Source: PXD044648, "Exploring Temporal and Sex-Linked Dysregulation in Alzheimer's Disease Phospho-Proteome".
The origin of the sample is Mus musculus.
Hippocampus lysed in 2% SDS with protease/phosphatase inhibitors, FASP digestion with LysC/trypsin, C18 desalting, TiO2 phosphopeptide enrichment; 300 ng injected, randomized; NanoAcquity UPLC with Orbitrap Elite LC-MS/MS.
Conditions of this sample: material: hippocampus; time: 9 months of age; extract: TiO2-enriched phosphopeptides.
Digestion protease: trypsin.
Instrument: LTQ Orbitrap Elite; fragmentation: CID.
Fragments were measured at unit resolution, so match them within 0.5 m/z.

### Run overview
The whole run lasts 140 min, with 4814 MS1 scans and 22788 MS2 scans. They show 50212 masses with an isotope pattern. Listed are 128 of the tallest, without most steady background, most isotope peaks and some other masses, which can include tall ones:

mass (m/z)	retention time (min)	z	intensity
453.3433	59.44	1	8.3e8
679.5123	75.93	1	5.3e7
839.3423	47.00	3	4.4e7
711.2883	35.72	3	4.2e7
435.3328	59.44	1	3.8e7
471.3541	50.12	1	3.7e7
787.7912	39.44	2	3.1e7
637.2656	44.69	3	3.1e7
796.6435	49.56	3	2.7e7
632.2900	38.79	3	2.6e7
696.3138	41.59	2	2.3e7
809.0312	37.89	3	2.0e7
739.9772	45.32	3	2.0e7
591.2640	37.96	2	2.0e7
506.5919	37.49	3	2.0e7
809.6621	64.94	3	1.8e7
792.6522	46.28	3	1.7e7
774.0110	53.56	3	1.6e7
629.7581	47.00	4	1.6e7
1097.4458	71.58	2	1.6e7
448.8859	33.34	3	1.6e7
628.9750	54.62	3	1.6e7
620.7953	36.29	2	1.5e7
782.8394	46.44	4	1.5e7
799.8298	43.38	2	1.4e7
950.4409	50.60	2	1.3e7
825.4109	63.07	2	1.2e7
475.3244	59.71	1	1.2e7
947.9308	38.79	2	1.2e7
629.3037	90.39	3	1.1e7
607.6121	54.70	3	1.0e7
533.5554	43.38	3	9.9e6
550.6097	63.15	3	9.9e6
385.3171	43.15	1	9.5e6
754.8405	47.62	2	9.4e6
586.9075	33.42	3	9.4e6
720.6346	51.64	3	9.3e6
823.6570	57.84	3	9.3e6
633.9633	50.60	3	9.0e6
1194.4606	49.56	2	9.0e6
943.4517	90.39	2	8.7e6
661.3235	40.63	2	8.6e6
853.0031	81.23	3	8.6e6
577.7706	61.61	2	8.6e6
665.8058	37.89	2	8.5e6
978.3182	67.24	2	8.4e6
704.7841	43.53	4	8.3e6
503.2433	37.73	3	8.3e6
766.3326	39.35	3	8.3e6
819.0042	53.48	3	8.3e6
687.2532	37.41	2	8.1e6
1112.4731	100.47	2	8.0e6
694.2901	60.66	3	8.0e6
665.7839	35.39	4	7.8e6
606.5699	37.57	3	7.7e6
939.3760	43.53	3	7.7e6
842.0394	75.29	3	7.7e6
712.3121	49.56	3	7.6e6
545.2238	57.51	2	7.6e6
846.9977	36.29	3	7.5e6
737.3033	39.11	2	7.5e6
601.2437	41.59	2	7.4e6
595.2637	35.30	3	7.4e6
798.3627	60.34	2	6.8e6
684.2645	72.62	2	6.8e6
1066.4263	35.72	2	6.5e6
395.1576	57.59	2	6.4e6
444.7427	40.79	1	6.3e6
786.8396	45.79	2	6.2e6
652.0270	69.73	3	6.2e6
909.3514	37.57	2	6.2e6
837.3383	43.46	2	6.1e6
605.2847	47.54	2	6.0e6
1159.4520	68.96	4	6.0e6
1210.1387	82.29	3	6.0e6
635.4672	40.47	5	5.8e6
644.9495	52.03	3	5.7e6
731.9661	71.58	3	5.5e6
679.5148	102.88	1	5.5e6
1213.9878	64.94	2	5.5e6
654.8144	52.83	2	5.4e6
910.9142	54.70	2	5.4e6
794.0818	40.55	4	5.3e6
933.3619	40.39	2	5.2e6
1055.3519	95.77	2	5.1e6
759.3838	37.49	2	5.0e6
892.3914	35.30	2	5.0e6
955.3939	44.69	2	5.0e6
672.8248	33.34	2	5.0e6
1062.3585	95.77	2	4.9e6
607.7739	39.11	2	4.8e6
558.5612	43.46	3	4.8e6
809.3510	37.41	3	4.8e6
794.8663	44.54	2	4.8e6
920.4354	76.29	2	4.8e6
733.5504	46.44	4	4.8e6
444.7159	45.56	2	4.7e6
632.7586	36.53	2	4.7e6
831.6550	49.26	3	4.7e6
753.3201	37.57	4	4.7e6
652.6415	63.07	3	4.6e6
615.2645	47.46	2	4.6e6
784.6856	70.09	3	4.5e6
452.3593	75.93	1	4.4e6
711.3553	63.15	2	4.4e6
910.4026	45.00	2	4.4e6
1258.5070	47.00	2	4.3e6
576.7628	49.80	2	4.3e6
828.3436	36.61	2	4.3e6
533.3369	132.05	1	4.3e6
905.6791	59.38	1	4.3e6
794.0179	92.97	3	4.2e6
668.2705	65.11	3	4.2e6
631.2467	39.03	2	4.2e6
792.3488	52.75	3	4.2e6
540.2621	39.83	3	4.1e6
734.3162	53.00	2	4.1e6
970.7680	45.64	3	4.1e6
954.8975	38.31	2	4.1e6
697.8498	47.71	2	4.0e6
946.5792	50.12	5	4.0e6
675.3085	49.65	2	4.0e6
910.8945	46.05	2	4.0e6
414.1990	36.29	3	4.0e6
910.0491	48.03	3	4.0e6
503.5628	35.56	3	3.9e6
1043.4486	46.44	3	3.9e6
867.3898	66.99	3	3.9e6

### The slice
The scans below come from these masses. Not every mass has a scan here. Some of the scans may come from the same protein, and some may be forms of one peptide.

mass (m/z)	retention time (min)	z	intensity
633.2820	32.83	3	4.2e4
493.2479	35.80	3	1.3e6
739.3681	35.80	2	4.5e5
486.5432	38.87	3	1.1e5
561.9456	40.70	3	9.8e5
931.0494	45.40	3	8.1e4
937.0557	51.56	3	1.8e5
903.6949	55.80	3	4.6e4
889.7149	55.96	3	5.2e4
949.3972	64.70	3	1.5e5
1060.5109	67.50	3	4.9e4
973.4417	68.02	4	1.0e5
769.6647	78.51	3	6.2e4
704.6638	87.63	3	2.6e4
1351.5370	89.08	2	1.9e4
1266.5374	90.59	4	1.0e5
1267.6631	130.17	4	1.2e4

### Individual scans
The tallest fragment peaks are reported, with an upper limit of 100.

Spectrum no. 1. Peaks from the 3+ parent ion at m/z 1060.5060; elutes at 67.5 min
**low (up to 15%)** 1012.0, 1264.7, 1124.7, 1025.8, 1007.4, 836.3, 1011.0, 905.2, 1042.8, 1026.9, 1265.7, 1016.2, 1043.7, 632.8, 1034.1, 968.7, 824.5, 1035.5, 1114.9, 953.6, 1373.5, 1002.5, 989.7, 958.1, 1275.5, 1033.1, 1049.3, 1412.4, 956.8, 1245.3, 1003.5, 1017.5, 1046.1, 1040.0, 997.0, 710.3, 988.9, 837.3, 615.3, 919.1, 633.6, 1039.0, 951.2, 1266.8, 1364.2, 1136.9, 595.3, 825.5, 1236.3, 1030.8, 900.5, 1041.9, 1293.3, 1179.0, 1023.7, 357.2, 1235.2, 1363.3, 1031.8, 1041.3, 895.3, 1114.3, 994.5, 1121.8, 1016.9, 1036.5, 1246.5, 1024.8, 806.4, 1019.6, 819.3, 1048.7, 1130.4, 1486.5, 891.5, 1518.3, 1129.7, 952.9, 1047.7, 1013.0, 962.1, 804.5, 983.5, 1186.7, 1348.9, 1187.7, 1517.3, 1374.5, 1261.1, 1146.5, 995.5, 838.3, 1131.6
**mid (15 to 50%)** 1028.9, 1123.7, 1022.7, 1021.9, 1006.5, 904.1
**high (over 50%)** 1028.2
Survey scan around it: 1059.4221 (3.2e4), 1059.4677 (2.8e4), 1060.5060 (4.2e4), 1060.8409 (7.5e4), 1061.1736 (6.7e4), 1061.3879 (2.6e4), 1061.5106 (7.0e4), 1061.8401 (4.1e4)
Matches: {"ITNHEDGS(+79.97)PVNEPNETTPLTEPEKLPLK": "confident"}
Source protein: Neural cell adhesion molecule 2 (Ncam2, O35136)
Marked peaks: [(357.2, "y3"), (595.3, "b5"), (710.3, "b6"), (836.3, "b8-H3PO4"), (837.3, "b8-H3PO4+i"), (904.1, "y16^2"), (953.6, "y8"), (958.1, "b18-H3PO4^2"), (1012.0, "b27^3"), (1025.8, "y18^2"), (1028.2, "prec-H3PO4^3"), (1123.7, "y20^2"), (1129.7, "b21-H3PO4^2"), (1130.4, "b10"), (1146.5, "b11-H3PO4"), (1264.7, "y11"), (1265.7, "y11+i"), (1275.5, "b12-H3PO4"), (1293.3, "y23^2"), (1363.3, "b25-H3PO4^2"), (1373.5, "b12"), (1374.5, "b12+i")]

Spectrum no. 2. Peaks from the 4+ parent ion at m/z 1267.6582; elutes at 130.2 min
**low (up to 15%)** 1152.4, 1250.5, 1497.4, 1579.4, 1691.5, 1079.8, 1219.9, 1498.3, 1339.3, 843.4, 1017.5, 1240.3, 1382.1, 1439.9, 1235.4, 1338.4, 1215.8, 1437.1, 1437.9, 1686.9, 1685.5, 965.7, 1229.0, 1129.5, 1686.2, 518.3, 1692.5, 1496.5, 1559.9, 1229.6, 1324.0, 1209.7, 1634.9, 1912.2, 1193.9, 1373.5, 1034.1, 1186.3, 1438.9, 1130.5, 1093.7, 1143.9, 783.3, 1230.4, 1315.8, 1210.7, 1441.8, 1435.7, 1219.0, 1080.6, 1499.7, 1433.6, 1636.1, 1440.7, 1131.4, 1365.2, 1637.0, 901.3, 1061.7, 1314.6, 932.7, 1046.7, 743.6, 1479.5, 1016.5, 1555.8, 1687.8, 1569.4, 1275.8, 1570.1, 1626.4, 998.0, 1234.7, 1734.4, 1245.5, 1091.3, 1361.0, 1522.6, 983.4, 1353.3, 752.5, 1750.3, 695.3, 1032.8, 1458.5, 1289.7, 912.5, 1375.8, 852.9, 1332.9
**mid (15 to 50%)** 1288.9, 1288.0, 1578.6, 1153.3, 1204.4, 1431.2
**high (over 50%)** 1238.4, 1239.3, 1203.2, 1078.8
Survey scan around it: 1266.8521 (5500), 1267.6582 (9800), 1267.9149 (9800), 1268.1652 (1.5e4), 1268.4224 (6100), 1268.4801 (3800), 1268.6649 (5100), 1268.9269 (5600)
Matches: no reliable match

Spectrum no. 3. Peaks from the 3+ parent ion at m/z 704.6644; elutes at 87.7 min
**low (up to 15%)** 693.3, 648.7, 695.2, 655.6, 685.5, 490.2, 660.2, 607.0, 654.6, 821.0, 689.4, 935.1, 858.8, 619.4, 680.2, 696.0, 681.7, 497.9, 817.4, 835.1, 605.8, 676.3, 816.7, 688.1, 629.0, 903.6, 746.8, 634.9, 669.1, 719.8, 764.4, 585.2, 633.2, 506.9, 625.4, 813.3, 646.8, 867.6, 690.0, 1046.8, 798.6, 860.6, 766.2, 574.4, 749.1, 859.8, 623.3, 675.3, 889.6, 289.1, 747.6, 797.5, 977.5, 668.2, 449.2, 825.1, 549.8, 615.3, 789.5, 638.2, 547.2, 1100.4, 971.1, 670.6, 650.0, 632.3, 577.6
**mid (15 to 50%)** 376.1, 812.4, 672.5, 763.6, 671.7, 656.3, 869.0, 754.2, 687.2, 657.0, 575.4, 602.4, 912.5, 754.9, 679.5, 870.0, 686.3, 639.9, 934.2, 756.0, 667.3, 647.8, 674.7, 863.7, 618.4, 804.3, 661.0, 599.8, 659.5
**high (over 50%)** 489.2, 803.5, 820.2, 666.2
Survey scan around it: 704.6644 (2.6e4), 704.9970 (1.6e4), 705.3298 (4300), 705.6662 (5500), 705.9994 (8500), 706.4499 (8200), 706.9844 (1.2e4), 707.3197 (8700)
Matches: {"GT(+79.97)PQT(+79.97)PKDDPVLTLLSNR": "confident"}
Source protein: Metal transporter CNNM1 (Cnnm1, Q0GA42)
Marked peaks: [(289.1, "y2"), (376.1, "y3"), (489.2, "y4"), (490.2, "y4+i"), (506.9, "y9^2"), (547.2, "b5-H3PO4"), (602.4, "y5"), (656.3, "b12-H3PO4^2"), (672.5, "prec-H3PO4^3"), (686.3, "y6-NH3 or y12^2"), (763.6, "b14-H3PO4^2"), (803.5, "b14-H2O^2"), (812.4, "b14^2"), (820.2, "b15-H3PO4^2"), (825.1, "y14^2"), (869.0, "b15^2"), (912.5, "b16^2"), (1100.4, "b9")]

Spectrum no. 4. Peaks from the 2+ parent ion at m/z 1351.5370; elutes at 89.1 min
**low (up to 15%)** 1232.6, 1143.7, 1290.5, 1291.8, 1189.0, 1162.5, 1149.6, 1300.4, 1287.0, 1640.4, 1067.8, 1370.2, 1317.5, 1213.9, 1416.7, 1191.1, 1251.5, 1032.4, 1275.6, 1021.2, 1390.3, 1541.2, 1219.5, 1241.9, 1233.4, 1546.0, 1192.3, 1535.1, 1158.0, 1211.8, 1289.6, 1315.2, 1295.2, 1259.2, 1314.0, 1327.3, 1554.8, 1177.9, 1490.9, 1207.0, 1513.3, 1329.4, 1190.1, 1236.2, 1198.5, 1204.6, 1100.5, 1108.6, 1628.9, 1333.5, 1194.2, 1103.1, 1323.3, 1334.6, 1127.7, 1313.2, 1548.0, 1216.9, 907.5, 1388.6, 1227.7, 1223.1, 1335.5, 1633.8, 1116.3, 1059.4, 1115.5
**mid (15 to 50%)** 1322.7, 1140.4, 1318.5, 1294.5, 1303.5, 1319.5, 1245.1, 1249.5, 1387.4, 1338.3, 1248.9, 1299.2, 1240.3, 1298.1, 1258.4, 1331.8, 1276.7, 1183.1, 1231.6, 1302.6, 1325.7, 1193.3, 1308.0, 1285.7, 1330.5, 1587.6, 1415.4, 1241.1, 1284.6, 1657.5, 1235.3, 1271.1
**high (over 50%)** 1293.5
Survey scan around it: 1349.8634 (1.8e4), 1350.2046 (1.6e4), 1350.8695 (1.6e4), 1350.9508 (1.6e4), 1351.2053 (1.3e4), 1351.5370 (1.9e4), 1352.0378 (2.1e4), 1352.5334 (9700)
Matches: no reliable match

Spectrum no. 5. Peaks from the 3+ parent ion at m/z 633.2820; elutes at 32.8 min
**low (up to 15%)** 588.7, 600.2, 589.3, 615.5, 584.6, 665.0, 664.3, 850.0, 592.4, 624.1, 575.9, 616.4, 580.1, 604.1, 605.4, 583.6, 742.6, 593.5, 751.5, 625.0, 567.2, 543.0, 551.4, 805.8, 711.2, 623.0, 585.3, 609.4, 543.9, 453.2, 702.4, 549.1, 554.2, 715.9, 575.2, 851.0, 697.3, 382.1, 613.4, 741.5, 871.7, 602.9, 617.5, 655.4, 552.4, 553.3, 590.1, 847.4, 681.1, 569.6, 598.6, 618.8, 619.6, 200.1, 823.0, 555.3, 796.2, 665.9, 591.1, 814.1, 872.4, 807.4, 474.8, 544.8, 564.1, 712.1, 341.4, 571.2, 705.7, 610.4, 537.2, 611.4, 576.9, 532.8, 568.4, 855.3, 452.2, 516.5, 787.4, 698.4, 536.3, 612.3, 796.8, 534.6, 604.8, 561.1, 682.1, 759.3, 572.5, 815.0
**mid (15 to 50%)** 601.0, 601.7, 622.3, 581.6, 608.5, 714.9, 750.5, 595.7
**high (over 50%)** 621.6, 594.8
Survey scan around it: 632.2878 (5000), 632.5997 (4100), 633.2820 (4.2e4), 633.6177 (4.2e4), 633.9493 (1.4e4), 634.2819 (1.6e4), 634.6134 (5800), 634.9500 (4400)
Matches: {"QAAQATGSPHTS(+79.97)PTHGGGR": "tentative", "QAAQATGS(+79.97)PHTSPTHGGGR": "tentative", "QAAQATGSPHT(+79.97)SPTHGGGR": "doubtful"}
Source protein: Dystrobrevin (Dtnb, G3UXK0)
Marked peaks, assuming the first: [(200.1, "b2"), (592.4, "y11^2"), (600.2, "b12-H2O^2 or a7"), (601.0, "prec-H3PO4^3"), (615.5, "y13-H3PO4^2"), (664.3, "y13^2 or y7-NH3"), (697.3, "b8-H2O"), (698.4, "b8-H2O+i"), (714.9, "y14^2"), (750.5, "y15^2 or y8-H3PO4"), (850.0, "y17^2")]

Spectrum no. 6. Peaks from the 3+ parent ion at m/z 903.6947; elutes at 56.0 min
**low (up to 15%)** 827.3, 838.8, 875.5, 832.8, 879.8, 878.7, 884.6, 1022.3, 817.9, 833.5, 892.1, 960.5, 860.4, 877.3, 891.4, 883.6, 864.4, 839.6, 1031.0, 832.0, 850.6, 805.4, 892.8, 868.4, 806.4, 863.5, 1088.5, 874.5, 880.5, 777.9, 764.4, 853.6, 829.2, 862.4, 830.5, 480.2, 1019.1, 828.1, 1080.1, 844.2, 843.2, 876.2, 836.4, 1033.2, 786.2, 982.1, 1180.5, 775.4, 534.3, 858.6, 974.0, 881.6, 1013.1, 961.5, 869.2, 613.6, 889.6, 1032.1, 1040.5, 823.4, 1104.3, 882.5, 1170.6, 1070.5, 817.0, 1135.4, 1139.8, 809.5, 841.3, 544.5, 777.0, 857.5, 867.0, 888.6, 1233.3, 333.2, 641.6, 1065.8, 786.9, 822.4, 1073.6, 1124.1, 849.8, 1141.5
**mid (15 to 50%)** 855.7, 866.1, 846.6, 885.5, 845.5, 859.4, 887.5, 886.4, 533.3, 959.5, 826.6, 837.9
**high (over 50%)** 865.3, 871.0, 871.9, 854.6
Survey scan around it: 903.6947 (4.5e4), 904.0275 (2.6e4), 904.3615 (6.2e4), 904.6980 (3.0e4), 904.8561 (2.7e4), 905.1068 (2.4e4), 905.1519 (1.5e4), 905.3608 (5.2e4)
Matches: {"RDGVEDGDSQGDGS(+79.97)S(+79.97)QPDTISIASR": "tentative", "RDGVEDGDS(+79.97)QGDGSS(+79.97)QPDTISIASR": "doubtful", "RDGVEDGDS(+79.97)QGDGS(+79.97)SQPDTISIASR": "doubtful"}
Source protein: Kalirin (Kalrn, A2CG49)
Marked peaks, assuming the first: [(333.2, "y3"), (533.3, "y5"), (534.3, "y5+i"), (845.5, "y8-NH3"), (862.4, "y8"), (871.0, "prec-H3PO4^3"), (875.5, "b17-H3PO4^2 or b16^2"), (884.6, "y17-H3PO4^2"), (959.5, "y9"), (960.5, "y9+i")]

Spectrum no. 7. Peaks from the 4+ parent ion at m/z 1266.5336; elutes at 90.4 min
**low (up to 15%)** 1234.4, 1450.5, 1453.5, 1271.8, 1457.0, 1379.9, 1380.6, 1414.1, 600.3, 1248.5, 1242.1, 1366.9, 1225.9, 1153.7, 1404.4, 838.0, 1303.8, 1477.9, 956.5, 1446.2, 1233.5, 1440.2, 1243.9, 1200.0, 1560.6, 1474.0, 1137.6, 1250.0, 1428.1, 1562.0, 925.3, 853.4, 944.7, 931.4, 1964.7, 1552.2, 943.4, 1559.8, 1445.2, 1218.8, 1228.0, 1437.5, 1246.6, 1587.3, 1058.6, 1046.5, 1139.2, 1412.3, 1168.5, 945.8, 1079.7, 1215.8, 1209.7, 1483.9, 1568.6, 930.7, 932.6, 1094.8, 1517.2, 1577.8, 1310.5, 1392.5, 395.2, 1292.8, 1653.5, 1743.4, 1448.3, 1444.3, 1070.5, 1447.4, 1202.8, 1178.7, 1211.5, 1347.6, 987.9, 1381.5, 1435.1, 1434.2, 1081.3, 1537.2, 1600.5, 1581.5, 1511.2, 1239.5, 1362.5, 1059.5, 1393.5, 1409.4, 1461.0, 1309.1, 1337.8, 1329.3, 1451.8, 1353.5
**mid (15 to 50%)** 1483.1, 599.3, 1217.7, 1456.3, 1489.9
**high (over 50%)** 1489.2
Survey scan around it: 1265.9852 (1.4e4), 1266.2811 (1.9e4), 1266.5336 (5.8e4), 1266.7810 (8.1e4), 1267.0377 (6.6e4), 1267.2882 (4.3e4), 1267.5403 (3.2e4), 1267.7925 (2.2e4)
Matches: none found

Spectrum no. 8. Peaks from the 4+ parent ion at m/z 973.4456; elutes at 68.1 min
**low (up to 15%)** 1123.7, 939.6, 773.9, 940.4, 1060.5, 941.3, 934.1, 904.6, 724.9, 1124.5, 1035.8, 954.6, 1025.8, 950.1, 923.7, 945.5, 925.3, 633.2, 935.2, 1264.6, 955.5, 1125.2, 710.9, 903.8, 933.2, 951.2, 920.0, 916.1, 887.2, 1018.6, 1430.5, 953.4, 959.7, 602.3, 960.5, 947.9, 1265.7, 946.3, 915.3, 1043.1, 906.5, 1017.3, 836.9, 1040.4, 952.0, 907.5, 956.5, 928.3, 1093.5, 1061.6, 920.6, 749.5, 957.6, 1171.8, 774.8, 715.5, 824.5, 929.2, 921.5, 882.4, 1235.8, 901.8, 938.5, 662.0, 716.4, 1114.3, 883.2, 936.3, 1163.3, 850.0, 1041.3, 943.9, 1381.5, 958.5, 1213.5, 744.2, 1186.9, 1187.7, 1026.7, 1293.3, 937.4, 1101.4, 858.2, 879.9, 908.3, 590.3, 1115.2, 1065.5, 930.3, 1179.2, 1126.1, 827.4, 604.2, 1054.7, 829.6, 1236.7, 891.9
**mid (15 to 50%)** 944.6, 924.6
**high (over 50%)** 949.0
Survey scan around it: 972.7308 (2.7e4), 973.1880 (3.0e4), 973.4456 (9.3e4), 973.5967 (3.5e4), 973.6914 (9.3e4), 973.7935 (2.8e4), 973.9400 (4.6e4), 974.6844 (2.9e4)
Matches: {"T(+79.97)EDERITNHEDGS(+79.97)PVNEPNETTPLTEPEKLPLK picked at isotope +1": "doubtful", "TEDERIT(+79.97)NHEDGS(+79.97)PVNEPNETTPLTEPEKLPLK picked at isotope +1": "doubtful", "T(+79.97)EDERITNHEDGSPVNEPNETT(+79.97)PLTEPEKLPLK picked at isotope +1": "doubtful", "TEDERIT(+79.97)NHEDGSPVNEPNETT(+79.97)PLTEPEKLPLK picked at isotope +1": "doubtful"}
Source protein: Neural cell adhesion molecule 2 (Ncam2, O35136)
Marked peaks, assuming the first: [(773.9, "b13-H3PO4^2"), (824.5, "y7"), (925.3, "b7"), (940.4, "b24-H2O^3 or b24-NH3^3"), (949.0, "prec-H3PO4^4"), (953.4, "y8"), (1123.7, "y20^2"), (1235.8, "y22^2")]

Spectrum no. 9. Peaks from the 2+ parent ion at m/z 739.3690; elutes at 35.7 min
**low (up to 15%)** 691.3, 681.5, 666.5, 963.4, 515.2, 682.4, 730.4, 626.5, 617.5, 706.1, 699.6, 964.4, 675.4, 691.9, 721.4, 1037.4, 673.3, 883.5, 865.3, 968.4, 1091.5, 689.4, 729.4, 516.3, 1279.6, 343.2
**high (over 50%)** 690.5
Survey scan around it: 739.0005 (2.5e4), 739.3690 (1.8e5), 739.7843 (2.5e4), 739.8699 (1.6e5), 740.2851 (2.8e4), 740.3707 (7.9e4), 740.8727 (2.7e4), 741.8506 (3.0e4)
Matches: {"KEEKPEVQS(+79.97)PVK": "confident"}
Source protein: (E3-independent) E2 ubiquitin-conjugating enzyme UBE2O (Ube2o, Q6ZPJ3)
Marked peaks: [(343.2, "y3"), (515.2, "b4"), (516.3, "b4+i"), (617.5, "b11-H3PO4^2"), (626.5, "y11-H3PO4^2"), (675.4, "y11^2"), (690.5, "prec-H3PO4^2"), (730.4, "prec-H2O^2"), (865.3, "y8-H3PO4"), (963.4, "y8"), (964.4, "y8+i"), (968.4, "b8"), (1037.4, "b9-H3PO4")]

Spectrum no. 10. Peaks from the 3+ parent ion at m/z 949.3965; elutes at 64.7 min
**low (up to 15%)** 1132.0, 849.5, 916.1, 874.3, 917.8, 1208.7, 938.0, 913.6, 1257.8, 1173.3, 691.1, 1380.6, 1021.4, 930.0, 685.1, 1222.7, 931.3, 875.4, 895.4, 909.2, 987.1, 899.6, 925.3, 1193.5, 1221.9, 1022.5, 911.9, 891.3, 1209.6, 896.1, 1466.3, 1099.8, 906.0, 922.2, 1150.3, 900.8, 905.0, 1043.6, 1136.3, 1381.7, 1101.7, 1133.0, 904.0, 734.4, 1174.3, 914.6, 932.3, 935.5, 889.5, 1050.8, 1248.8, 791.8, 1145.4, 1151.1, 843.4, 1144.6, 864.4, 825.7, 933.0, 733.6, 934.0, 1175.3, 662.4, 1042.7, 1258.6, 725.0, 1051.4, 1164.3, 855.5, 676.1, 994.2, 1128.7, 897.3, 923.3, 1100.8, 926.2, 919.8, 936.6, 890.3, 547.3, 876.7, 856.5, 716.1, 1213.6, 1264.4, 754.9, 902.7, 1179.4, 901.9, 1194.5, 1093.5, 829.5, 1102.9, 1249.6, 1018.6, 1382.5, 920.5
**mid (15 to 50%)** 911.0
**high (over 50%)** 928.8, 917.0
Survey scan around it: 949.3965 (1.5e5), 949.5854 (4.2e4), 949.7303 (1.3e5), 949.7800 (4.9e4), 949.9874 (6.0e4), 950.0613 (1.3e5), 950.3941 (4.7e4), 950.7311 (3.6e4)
Matches: {"M(+15.99)GQAGSTISNS(+79.97)HAQPFDFPDDSQNAK": "tentative", "M(+15.99)GQAGSTIS(+79.97)NSHAQPFDFPDDSQNAK": "doubtful"}
Source protein: Gap junction alpha-1 protein (Gja1, P23242)
Marked peaks, assuming the first: [(685.1, "b14-H3PO4^2"), (849.5, "b9"), (874.3, "y8"), (875.4, "y8+i"), (913.6, "b17^2"), (917.0, "prec-H3PO4^3"), (938.0, "b18-H3PO4^2"), (1021.4, "y9"), (1022.5, "y9+i"), (1136.3, "y10"), (1193.5, "y21^2"), (1380.6, "y12"), (1381.7, "y12+i")]

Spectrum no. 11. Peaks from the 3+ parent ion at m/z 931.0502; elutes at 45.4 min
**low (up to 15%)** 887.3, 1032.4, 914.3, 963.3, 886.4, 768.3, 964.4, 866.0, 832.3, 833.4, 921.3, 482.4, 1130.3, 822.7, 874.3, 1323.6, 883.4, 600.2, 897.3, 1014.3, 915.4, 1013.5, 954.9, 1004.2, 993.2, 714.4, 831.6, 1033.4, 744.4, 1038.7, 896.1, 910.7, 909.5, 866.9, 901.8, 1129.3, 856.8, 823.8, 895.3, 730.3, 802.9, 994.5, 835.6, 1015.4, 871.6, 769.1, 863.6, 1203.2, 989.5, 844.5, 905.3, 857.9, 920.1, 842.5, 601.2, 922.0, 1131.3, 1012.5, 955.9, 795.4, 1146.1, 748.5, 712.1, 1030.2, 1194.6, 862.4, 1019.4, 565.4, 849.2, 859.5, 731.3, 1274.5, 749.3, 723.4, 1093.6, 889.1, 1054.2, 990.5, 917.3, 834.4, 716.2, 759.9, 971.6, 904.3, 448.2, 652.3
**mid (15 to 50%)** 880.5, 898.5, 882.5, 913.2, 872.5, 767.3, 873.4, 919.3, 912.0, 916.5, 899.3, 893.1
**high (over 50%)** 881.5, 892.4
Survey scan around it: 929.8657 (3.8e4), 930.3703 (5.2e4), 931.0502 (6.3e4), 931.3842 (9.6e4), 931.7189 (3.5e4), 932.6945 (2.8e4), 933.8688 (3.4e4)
Matches: {"DAEAGGSQSQTPGSTAS(+79.97)SEPVS(+79.97)PVQEK": "doubtful", "DAEAGGSQSQTPGSTASS(+79.97)EPVS(+79.97)PVQEK": "doubtful", "DAEAGGSQSQTPGST(+79.97)ASSEPVS(+79.97)PVQEK": "doubtful", "DAEAGGSQSQTPGS(+79.97)TASSEPVS(+79.97)PVQEK": "doubtful"}
Source protein: Rho GTPase-activating protein 32 (Arhgap32, Q811P8)
Marked peaks, assuming the first: [(482.4, "y8^2"), (600.2, "y5"), (716.2, "b8"), (767.3, "y6"), (832.3, "y15^2"), (866.0, "b19-H3PO4^2"), (880.5, "y16^2"), (898.5, "prec-H3PO4^3"), (913.2, "b10-H2O"), (914.3, "b10-H2O+i"), (963.3, "y8 or b20^2"), (994.5, "y9-H3PO4"), (1032.4, "b11"), (1033.4, "b11+i")]

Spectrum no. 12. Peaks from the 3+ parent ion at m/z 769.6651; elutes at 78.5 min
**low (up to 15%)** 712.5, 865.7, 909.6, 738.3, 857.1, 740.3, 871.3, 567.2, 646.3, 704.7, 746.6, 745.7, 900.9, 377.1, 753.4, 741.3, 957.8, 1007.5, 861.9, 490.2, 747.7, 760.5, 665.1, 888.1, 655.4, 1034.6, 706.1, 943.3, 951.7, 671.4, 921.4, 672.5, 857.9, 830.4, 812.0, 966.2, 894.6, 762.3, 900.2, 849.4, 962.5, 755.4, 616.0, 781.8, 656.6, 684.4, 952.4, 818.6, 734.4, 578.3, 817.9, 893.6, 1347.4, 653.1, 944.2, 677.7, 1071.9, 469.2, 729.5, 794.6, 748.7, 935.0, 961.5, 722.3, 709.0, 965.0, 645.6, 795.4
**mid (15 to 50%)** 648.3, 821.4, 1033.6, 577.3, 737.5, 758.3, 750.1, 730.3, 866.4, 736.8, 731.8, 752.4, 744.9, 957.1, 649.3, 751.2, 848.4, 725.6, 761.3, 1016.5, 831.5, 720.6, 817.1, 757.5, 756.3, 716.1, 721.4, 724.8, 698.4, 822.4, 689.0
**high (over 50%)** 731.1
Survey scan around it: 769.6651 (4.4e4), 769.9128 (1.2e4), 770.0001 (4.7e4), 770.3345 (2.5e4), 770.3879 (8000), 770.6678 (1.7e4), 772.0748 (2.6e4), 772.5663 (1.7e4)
Matches: {"GS(+79.97)PTGSSPNNAS(+79.97)ELSLASLTEK": "tentative", "GSPTGSS(+79.97)PNNAS(+79.97)ELSLASLTEK": "doubtful", "GSPTGS(+79.97)SPNNAS(+79.97)ELSLASLTEK": "doubtful", "GS(+79.97)PTGSS(+79.97)PNNASELSLASLTEK": "doubtful"}
Source protein: Cytospin-B (Specc1, Q5SXY1)
Marked peaks, assuming the first: [(377.1, "y3"), (469.2, "b6-H3PO4"), (490.2, "y4"), (567.2, "b6"), (577.3, "y5"), (578.3, "y5+i"), (616.0, "y12-H3PO4^2"), (648.3, "y6"), (649.3, "y6+i"), (724.8, "b15-H3PO4^2"), (737.5, "prec-H3PO4^3"), (761.3, "y7"), (762.3, "y7+i"), (817.1, "b17-H3PO4^2"), (821.4, "b16-H2O^2"), (830.4, "b16^2 or y8-H2O"), (848.4, "y8"), (849.4, "y8+i"), (865.7, "b17^2 or y17-H3PO4^2"), (871.3, "y16^2"), (909.6, "b18^2"), (952.4, "b11-H3PO4"), (961.5, "y9"), (1007.5, "b20-H2O^2"), (1016.5, "b20^2"), (1071.9, "b21-H2O^2")]

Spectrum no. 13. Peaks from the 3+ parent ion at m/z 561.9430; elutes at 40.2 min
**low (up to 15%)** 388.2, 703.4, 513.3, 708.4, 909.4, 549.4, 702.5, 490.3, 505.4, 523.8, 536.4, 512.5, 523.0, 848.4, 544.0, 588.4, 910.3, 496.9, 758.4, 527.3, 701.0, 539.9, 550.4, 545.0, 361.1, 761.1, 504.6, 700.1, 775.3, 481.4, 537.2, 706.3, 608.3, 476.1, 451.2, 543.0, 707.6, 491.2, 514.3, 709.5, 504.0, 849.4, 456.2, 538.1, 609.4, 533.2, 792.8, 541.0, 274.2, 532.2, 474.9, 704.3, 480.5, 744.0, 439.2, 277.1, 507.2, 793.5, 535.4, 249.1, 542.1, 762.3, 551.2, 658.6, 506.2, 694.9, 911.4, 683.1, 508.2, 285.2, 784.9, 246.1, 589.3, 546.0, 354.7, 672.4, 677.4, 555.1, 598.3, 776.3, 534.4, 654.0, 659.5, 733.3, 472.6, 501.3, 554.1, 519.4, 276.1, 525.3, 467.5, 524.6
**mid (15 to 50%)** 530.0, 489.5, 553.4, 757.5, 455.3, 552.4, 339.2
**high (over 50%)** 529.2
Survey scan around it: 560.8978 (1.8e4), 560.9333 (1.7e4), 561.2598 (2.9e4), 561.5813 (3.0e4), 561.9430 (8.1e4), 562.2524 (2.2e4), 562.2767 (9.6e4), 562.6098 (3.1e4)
Matches: {"RKPS(+79.97)PEPEGEVGPPK": "tentative"}
Source protein: Interferon regulatory factor 2-binding protein 2 (Irf2bp2, E9Q1P8), if the peptide is right
Marked peaks: [(339.2, "b6-H3PO4^2"), (388.2, "b6^2 or b7-H3PO4^2"), (451.2, "b4-H3PO4"), (455.3, "y9^2"), (513.3, "b14^3"), (529.2, "prec-H3PO4^3"), (549.4, "b4"), (550.4, "b4+i"), (775.3, "b6"), (776.3, "b6+i"), (909.4, "y9"), (910.3, "y9+i")]

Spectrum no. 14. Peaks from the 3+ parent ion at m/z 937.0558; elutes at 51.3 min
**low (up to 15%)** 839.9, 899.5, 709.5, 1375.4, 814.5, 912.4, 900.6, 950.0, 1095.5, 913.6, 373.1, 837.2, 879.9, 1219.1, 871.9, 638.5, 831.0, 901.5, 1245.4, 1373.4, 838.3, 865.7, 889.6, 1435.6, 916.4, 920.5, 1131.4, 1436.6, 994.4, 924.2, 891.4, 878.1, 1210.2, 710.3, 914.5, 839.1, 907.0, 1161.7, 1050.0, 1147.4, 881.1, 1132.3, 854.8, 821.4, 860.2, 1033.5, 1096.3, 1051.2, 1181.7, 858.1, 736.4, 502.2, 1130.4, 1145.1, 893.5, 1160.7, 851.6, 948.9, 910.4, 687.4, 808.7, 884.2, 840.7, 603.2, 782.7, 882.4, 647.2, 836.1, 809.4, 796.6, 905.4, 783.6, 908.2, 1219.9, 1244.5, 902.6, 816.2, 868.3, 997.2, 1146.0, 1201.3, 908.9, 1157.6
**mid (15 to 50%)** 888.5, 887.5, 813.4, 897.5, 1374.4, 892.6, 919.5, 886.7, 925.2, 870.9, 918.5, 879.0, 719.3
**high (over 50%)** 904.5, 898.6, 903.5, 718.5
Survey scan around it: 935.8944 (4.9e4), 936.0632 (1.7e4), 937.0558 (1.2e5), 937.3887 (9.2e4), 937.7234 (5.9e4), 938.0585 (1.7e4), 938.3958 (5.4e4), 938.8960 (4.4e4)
Matches: {"ITN(+0.98)HEDGS(+79.97)PVNEPNET(+79.97)TPLTEPEK": "leaning", "ITNHEDGS(+79.97)PVN(+0.98)EPNET(+79.97)TPLTEPEK": "doubtful"}
Source protein: Neural cell adhesion molecule 2 (Ncam2, O35136)
Marked peaks, assuming the first: [(373.1, "y3"), (502.2, "y4"), (603.2, "y5"), (687.4, "b13-H3PO4^2"), (709.5, "y12-H2O^2"), (718.5, "y12^2"), (736.4, "b13^2"), (808.7, "b15-H3PO4^2"), (813.4, "y7"), (814.5, "y7+i"), (831.0, "y14-H2O^2"), (837.2, "b8-H3PO4"), (839.9, "y14^2"), (858.1, "b15^2"), (897.5, "y8-NH3"), (904.5, "prec-H3PO4^3"), (950.0, "b17-H3PO4^2"), (1033.5, "b10-H3PO4"), (1050.0, "y18^2"), (1095.5, "y9"), (1096.3, "y9+i"), (1131.4, "b10"), (1132.3, "b10+i"), (1147.4, "b11-H3PO4"), (1210.2, "b21-H2O^2"), (1219.1, "b21^2"), (1245.4, "b11"), (1374.4, "b12"), (1375.4, "b12+i"), (1435.6, "y12"), (1436.6, "y12+i")]

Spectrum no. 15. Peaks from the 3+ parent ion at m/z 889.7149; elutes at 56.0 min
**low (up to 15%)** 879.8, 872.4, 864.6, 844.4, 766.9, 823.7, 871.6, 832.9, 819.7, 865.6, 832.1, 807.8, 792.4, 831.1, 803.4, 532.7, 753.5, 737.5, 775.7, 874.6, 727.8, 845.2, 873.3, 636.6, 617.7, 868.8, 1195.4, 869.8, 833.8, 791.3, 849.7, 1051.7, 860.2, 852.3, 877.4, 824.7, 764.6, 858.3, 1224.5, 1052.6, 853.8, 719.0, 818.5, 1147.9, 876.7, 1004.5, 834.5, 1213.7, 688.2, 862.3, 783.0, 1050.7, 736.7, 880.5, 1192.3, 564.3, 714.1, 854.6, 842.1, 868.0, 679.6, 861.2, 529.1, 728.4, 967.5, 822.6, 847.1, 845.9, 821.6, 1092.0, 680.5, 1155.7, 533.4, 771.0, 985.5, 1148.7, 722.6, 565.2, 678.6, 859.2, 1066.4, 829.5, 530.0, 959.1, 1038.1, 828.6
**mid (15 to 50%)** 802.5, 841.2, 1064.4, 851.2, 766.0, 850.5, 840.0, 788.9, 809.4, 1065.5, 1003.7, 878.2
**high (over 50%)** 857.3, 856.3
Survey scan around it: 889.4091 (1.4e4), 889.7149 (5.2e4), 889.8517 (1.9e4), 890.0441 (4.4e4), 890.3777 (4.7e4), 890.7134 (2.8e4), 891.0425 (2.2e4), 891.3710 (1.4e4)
Matches: {"VEEHS(+79.97)PLERDSLMPSDEASESSR": "confident"}
Source protein: Voltage-dependent L-type calcium channel subunit beta-3 (Cacnb3, P54285)
Marked peaks: [(753.5, "b13-H3PO4^2"), (802.5, "b13^2"), (844.4, "a7"), (851.2, "b14^2"), (857.3, "prec-H3PO4^3"), (872.4, "b7"), (873.3, "b7+i"), (1003.7, "y18^2"), (1064.4, "y10"), (1065.5, "y10+i"), (1195.4, "y11")]

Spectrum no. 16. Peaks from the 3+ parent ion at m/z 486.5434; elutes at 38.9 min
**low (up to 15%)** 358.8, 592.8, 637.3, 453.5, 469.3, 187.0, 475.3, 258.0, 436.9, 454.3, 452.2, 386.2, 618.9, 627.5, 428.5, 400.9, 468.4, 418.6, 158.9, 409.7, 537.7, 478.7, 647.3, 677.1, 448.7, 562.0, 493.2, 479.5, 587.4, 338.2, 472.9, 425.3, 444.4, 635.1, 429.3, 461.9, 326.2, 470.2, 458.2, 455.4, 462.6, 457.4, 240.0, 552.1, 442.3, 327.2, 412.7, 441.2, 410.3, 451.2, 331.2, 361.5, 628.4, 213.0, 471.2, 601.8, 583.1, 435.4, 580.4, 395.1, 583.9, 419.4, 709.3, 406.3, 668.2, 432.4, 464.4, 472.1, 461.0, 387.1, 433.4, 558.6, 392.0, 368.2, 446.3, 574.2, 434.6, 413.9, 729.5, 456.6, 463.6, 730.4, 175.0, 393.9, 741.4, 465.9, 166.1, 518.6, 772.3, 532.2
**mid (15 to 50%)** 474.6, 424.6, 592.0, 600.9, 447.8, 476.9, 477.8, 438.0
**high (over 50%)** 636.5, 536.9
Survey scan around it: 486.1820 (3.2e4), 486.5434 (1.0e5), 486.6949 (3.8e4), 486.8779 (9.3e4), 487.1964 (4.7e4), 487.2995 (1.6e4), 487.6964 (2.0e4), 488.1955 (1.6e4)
Matches: {"DAAQSS(+79.97)PAFGDRR": "fairly confident"}
Source protein: Delta-aminolevulinic acid dehydratase (Alad, P10518)
Marked peaks: [(187.0, "b2"), (258.0, "b3"), (331.2, "y2"), (386.2, "b4"), (387.1, "b4+i"), (424.6, "y11^3"), (469.3, "b9-H2O^2"), (536.9, "y9^2"), (600.9, "y10^2"), (636.5, "y11^2")]

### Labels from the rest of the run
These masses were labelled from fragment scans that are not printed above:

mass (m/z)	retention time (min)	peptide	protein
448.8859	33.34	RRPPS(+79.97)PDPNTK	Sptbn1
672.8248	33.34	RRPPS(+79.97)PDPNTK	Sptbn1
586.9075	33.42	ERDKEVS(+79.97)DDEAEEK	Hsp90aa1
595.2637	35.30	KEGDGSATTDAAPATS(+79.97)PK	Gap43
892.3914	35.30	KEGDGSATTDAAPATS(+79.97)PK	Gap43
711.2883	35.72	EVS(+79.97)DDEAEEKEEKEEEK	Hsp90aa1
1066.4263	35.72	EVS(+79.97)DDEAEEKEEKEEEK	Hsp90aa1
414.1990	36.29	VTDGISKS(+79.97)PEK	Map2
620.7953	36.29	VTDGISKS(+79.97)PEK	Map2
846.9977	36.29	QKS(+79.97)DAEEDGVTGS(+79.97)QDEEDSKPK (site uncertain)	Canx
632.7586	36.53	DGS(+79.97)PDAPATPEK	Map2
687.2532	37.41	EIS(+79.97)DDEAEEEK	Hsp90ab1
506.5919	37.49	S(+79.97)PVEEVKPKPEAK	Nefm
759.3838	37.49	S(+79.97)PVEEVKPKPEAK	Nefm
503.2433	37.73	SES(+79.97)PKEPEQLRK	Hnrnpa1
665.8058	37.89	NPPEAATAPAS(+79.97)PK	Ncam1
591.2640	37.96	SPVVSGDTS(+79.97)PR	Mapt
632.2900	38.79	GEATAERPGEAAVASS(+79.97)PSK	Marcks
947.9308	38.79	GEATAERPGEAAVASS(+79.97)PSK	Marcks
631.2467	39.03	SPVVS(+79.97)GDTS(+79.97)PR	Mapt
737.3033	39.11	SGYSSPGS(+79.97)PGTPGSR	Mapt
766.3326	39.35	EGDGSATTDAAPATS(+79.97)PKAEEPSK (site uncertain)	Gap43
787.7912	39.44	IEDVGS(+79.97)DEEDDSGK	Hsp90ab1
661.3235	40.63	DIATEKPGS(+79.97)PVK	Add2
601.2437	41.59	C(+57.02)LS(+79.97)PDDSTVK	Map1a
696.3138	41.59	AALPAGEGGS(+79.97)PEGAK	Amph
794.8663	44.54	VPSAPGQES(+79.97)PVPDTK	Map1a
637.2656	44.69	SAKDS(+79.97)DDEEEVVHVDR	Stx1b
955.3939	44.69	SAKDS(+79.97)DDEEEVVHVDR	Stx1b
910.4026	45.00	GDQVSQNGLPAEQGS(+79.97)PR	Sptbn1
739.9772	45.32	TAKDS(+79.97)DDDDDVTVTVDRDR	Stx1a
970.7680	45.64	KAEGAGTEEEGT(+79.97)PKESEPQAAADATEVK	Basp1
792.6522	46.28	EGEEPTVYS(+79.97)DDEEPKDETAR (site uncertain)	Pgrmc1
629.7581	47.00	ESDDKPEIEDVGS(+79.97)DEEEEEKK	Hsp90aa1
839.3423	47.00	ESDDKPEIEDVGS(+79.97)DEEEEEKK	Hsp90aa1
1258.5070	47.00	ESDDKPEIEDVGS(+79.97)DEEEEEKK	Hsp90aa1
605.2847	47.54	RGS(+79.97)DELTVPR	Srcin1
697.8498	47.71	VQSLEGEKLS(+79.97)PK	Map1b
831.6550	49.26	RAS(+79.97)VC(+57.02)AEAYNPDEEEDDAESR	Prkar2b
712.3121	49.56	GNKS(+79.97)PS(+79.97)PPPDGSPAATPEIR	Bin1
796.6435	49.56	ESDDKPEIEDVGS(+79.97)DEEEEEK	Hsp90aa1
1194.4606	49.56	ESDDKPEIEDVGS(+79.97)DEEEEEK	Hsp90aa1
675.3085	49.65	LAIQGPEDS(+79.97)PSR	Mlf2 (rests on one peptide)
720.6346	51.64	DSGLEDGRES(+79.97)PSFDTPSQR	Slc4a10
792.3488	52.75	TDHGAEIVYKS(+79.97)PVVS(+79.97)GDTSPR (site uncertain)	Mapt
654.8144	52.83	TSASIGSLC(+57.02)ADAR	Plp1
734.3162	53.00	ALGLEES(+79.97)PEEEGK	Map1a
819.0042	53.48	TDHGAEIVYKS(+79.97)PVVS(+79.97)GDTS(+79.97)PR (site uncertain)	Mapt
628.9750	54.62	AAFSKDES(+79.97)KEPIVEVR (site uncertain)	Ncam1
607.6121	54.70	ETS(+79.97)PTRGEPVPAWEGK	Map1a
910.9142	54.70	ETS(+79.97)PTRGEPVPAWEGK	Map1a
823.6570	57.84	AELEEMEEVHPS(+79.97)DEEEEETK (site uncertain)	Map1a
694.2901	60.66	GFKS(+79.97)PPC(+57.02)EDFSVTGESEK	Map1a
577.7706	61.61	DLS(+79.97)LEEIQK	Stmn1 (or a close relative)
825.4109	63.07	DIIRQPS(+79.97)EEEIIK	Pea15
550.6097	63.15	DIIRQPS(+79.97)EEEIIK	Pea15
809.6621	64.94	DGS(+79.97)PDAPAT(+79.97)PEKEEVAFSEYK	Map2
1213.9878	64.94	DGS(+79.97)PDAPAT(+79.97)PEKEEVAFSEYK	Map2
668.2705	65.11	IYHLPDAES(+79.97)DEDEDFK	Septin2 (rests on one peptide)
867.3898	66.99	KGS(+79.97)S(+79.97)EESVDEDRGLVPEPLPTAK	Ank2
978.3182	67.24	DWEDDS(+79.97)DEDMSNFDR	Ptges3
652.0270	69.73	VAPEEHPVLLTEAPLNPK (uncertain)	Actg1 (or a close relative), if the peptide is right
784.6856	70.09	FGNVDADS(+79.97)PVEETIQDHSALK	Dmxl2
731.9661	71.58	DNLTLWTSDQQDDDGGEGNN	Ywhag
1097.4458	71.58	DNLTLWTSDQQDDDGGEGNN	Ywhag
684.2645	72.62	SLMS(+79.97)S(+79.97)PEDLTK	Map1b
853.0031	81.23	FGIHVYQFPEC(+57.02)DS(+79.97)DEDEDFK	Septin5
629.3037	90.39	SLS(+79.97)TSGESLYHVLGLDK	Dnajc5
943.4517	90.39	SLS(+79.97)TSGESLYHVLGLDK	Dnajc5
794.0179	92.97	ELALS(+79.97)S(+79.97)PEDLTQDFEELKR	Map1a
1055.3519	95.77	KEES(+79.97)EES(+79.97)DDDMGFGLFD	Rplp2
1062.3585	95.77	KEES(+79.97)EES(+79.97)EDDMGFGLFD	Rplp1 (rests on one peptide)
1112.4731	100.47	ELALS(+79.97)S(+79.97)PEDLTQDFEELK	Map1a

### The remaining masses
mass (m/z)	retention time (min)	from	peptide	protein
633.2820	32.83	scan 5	QAAQATGSPHTS(+79.97)PTHGGGR (site uncertain)	Dtnb
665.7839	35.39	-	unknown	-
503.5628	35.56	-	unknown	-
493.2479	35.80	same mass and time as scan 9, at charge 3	KEEKPEVQS(+79.97)PVK	Ube2o
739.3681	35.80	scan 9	KEEKPEVQS(+79.97)PVK	Ube2o
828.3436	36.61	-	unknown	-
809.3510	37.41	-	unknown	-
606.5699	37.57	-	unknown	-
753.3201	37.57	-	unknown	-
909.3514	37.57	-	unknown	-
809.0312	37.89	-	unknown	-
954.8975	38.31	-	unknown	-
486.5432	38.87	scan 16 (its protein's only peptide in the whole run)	DAAQSS(+79.97)PAFGDRR	Alad (rests on one peptide)
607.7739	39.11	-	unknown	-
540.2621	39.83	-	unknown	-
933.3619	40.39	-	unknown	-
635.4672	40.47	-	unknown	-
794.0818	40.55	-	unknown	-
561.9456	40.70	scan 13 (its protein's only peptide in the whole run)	RKPS(+79.97)PEPEGEVGPPK (only a guess)	Irf2bp2, if the peptide is right (rests on one peptide)
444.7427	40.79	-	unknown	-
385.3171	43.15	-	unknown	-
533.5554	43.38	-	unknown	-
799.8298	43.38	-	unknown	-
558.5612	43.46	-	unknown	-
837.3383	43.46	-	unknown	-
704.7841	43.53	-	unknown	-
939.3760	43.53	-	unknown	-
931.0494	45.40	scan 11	DAEAGGSQSQTPGSTAS(+79.97)SEPVS(+79.97)PVQEK (site uncertain)	Arhgap32
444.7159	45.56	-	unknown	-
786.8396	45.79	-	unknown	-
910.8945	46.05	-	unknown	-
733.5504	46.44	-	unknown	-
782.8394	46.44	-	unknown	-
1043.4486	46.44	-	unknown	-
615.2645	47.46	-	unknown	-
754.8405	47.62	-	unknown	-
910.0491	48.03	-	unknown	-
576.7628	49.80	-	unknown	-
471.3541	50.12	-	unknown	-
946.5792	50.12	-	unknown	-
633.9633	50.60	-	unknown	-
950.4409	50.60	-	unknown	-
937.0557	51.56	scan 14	ITN(+0.98)HEDGS(+79.97)PVNEPNET(+79.97)TPLTEPEK (uncertain)	Ncam2
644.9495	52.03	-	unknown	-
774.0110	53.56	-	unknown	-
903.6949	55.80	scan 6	RDGVEDGDSQGDGS(+79.97)S(+79.97)QPDTISIASR (site uncertain)	Kalrn
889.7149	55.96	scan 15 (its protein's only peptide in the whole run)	VEEHS(+79.97)PLERDSLMPSDEASESSR	Cacnb3 (rests on one peptide)
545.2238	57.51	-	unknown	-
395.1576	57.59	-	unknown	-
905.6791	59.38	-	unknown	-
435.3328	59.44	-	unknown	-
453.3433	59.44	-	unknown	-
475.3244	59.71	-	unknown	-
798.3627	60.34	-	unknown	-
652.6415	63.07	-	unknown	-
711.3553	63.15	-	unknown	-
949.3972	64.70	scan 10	M(+15.99)GQAGSTISNS(+79.97)HAQPFDFPDDSQNAK (site uncertain)	Gja1
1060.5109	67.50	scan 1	ITNHEDGS(+79.97)PVNEPNETTPLTEPEKLPLK	Ncam2
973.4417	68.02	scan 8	T(+79.97)EDERITNHEDGS(+79.97)PVNEPNETTPLTEPEKLPLK picked at isotope +1 (site uncertain)	Ncam2
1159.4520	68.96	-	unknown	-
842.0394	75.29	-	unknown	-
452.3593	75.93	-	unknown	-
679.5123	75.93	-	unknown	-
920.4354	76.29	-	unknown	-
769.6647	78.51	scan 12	GS(+79.97)PTGSSPNNAS(+79.97)ELSLASLTEK (site uncertain)	Specc1
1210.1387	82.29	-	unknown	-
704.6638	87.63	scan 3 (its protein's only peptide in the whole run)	GT(+79.97)PQT(+79.97)PKDDPVLTLLSNR	Cnnm1 (rests on one peptide)
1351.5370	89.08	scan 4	unknown	-
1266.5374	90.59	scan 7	unknown	-
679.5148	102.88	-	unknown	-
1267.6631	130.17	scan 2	unknown	-
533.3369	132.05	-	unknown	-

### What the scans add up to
- Scans 1, 8 and 14: 3 peptides of Neural cell adhesion molecule 2 (Ncam2, O35136). These scans cover residues 774-806 of its 837 residues.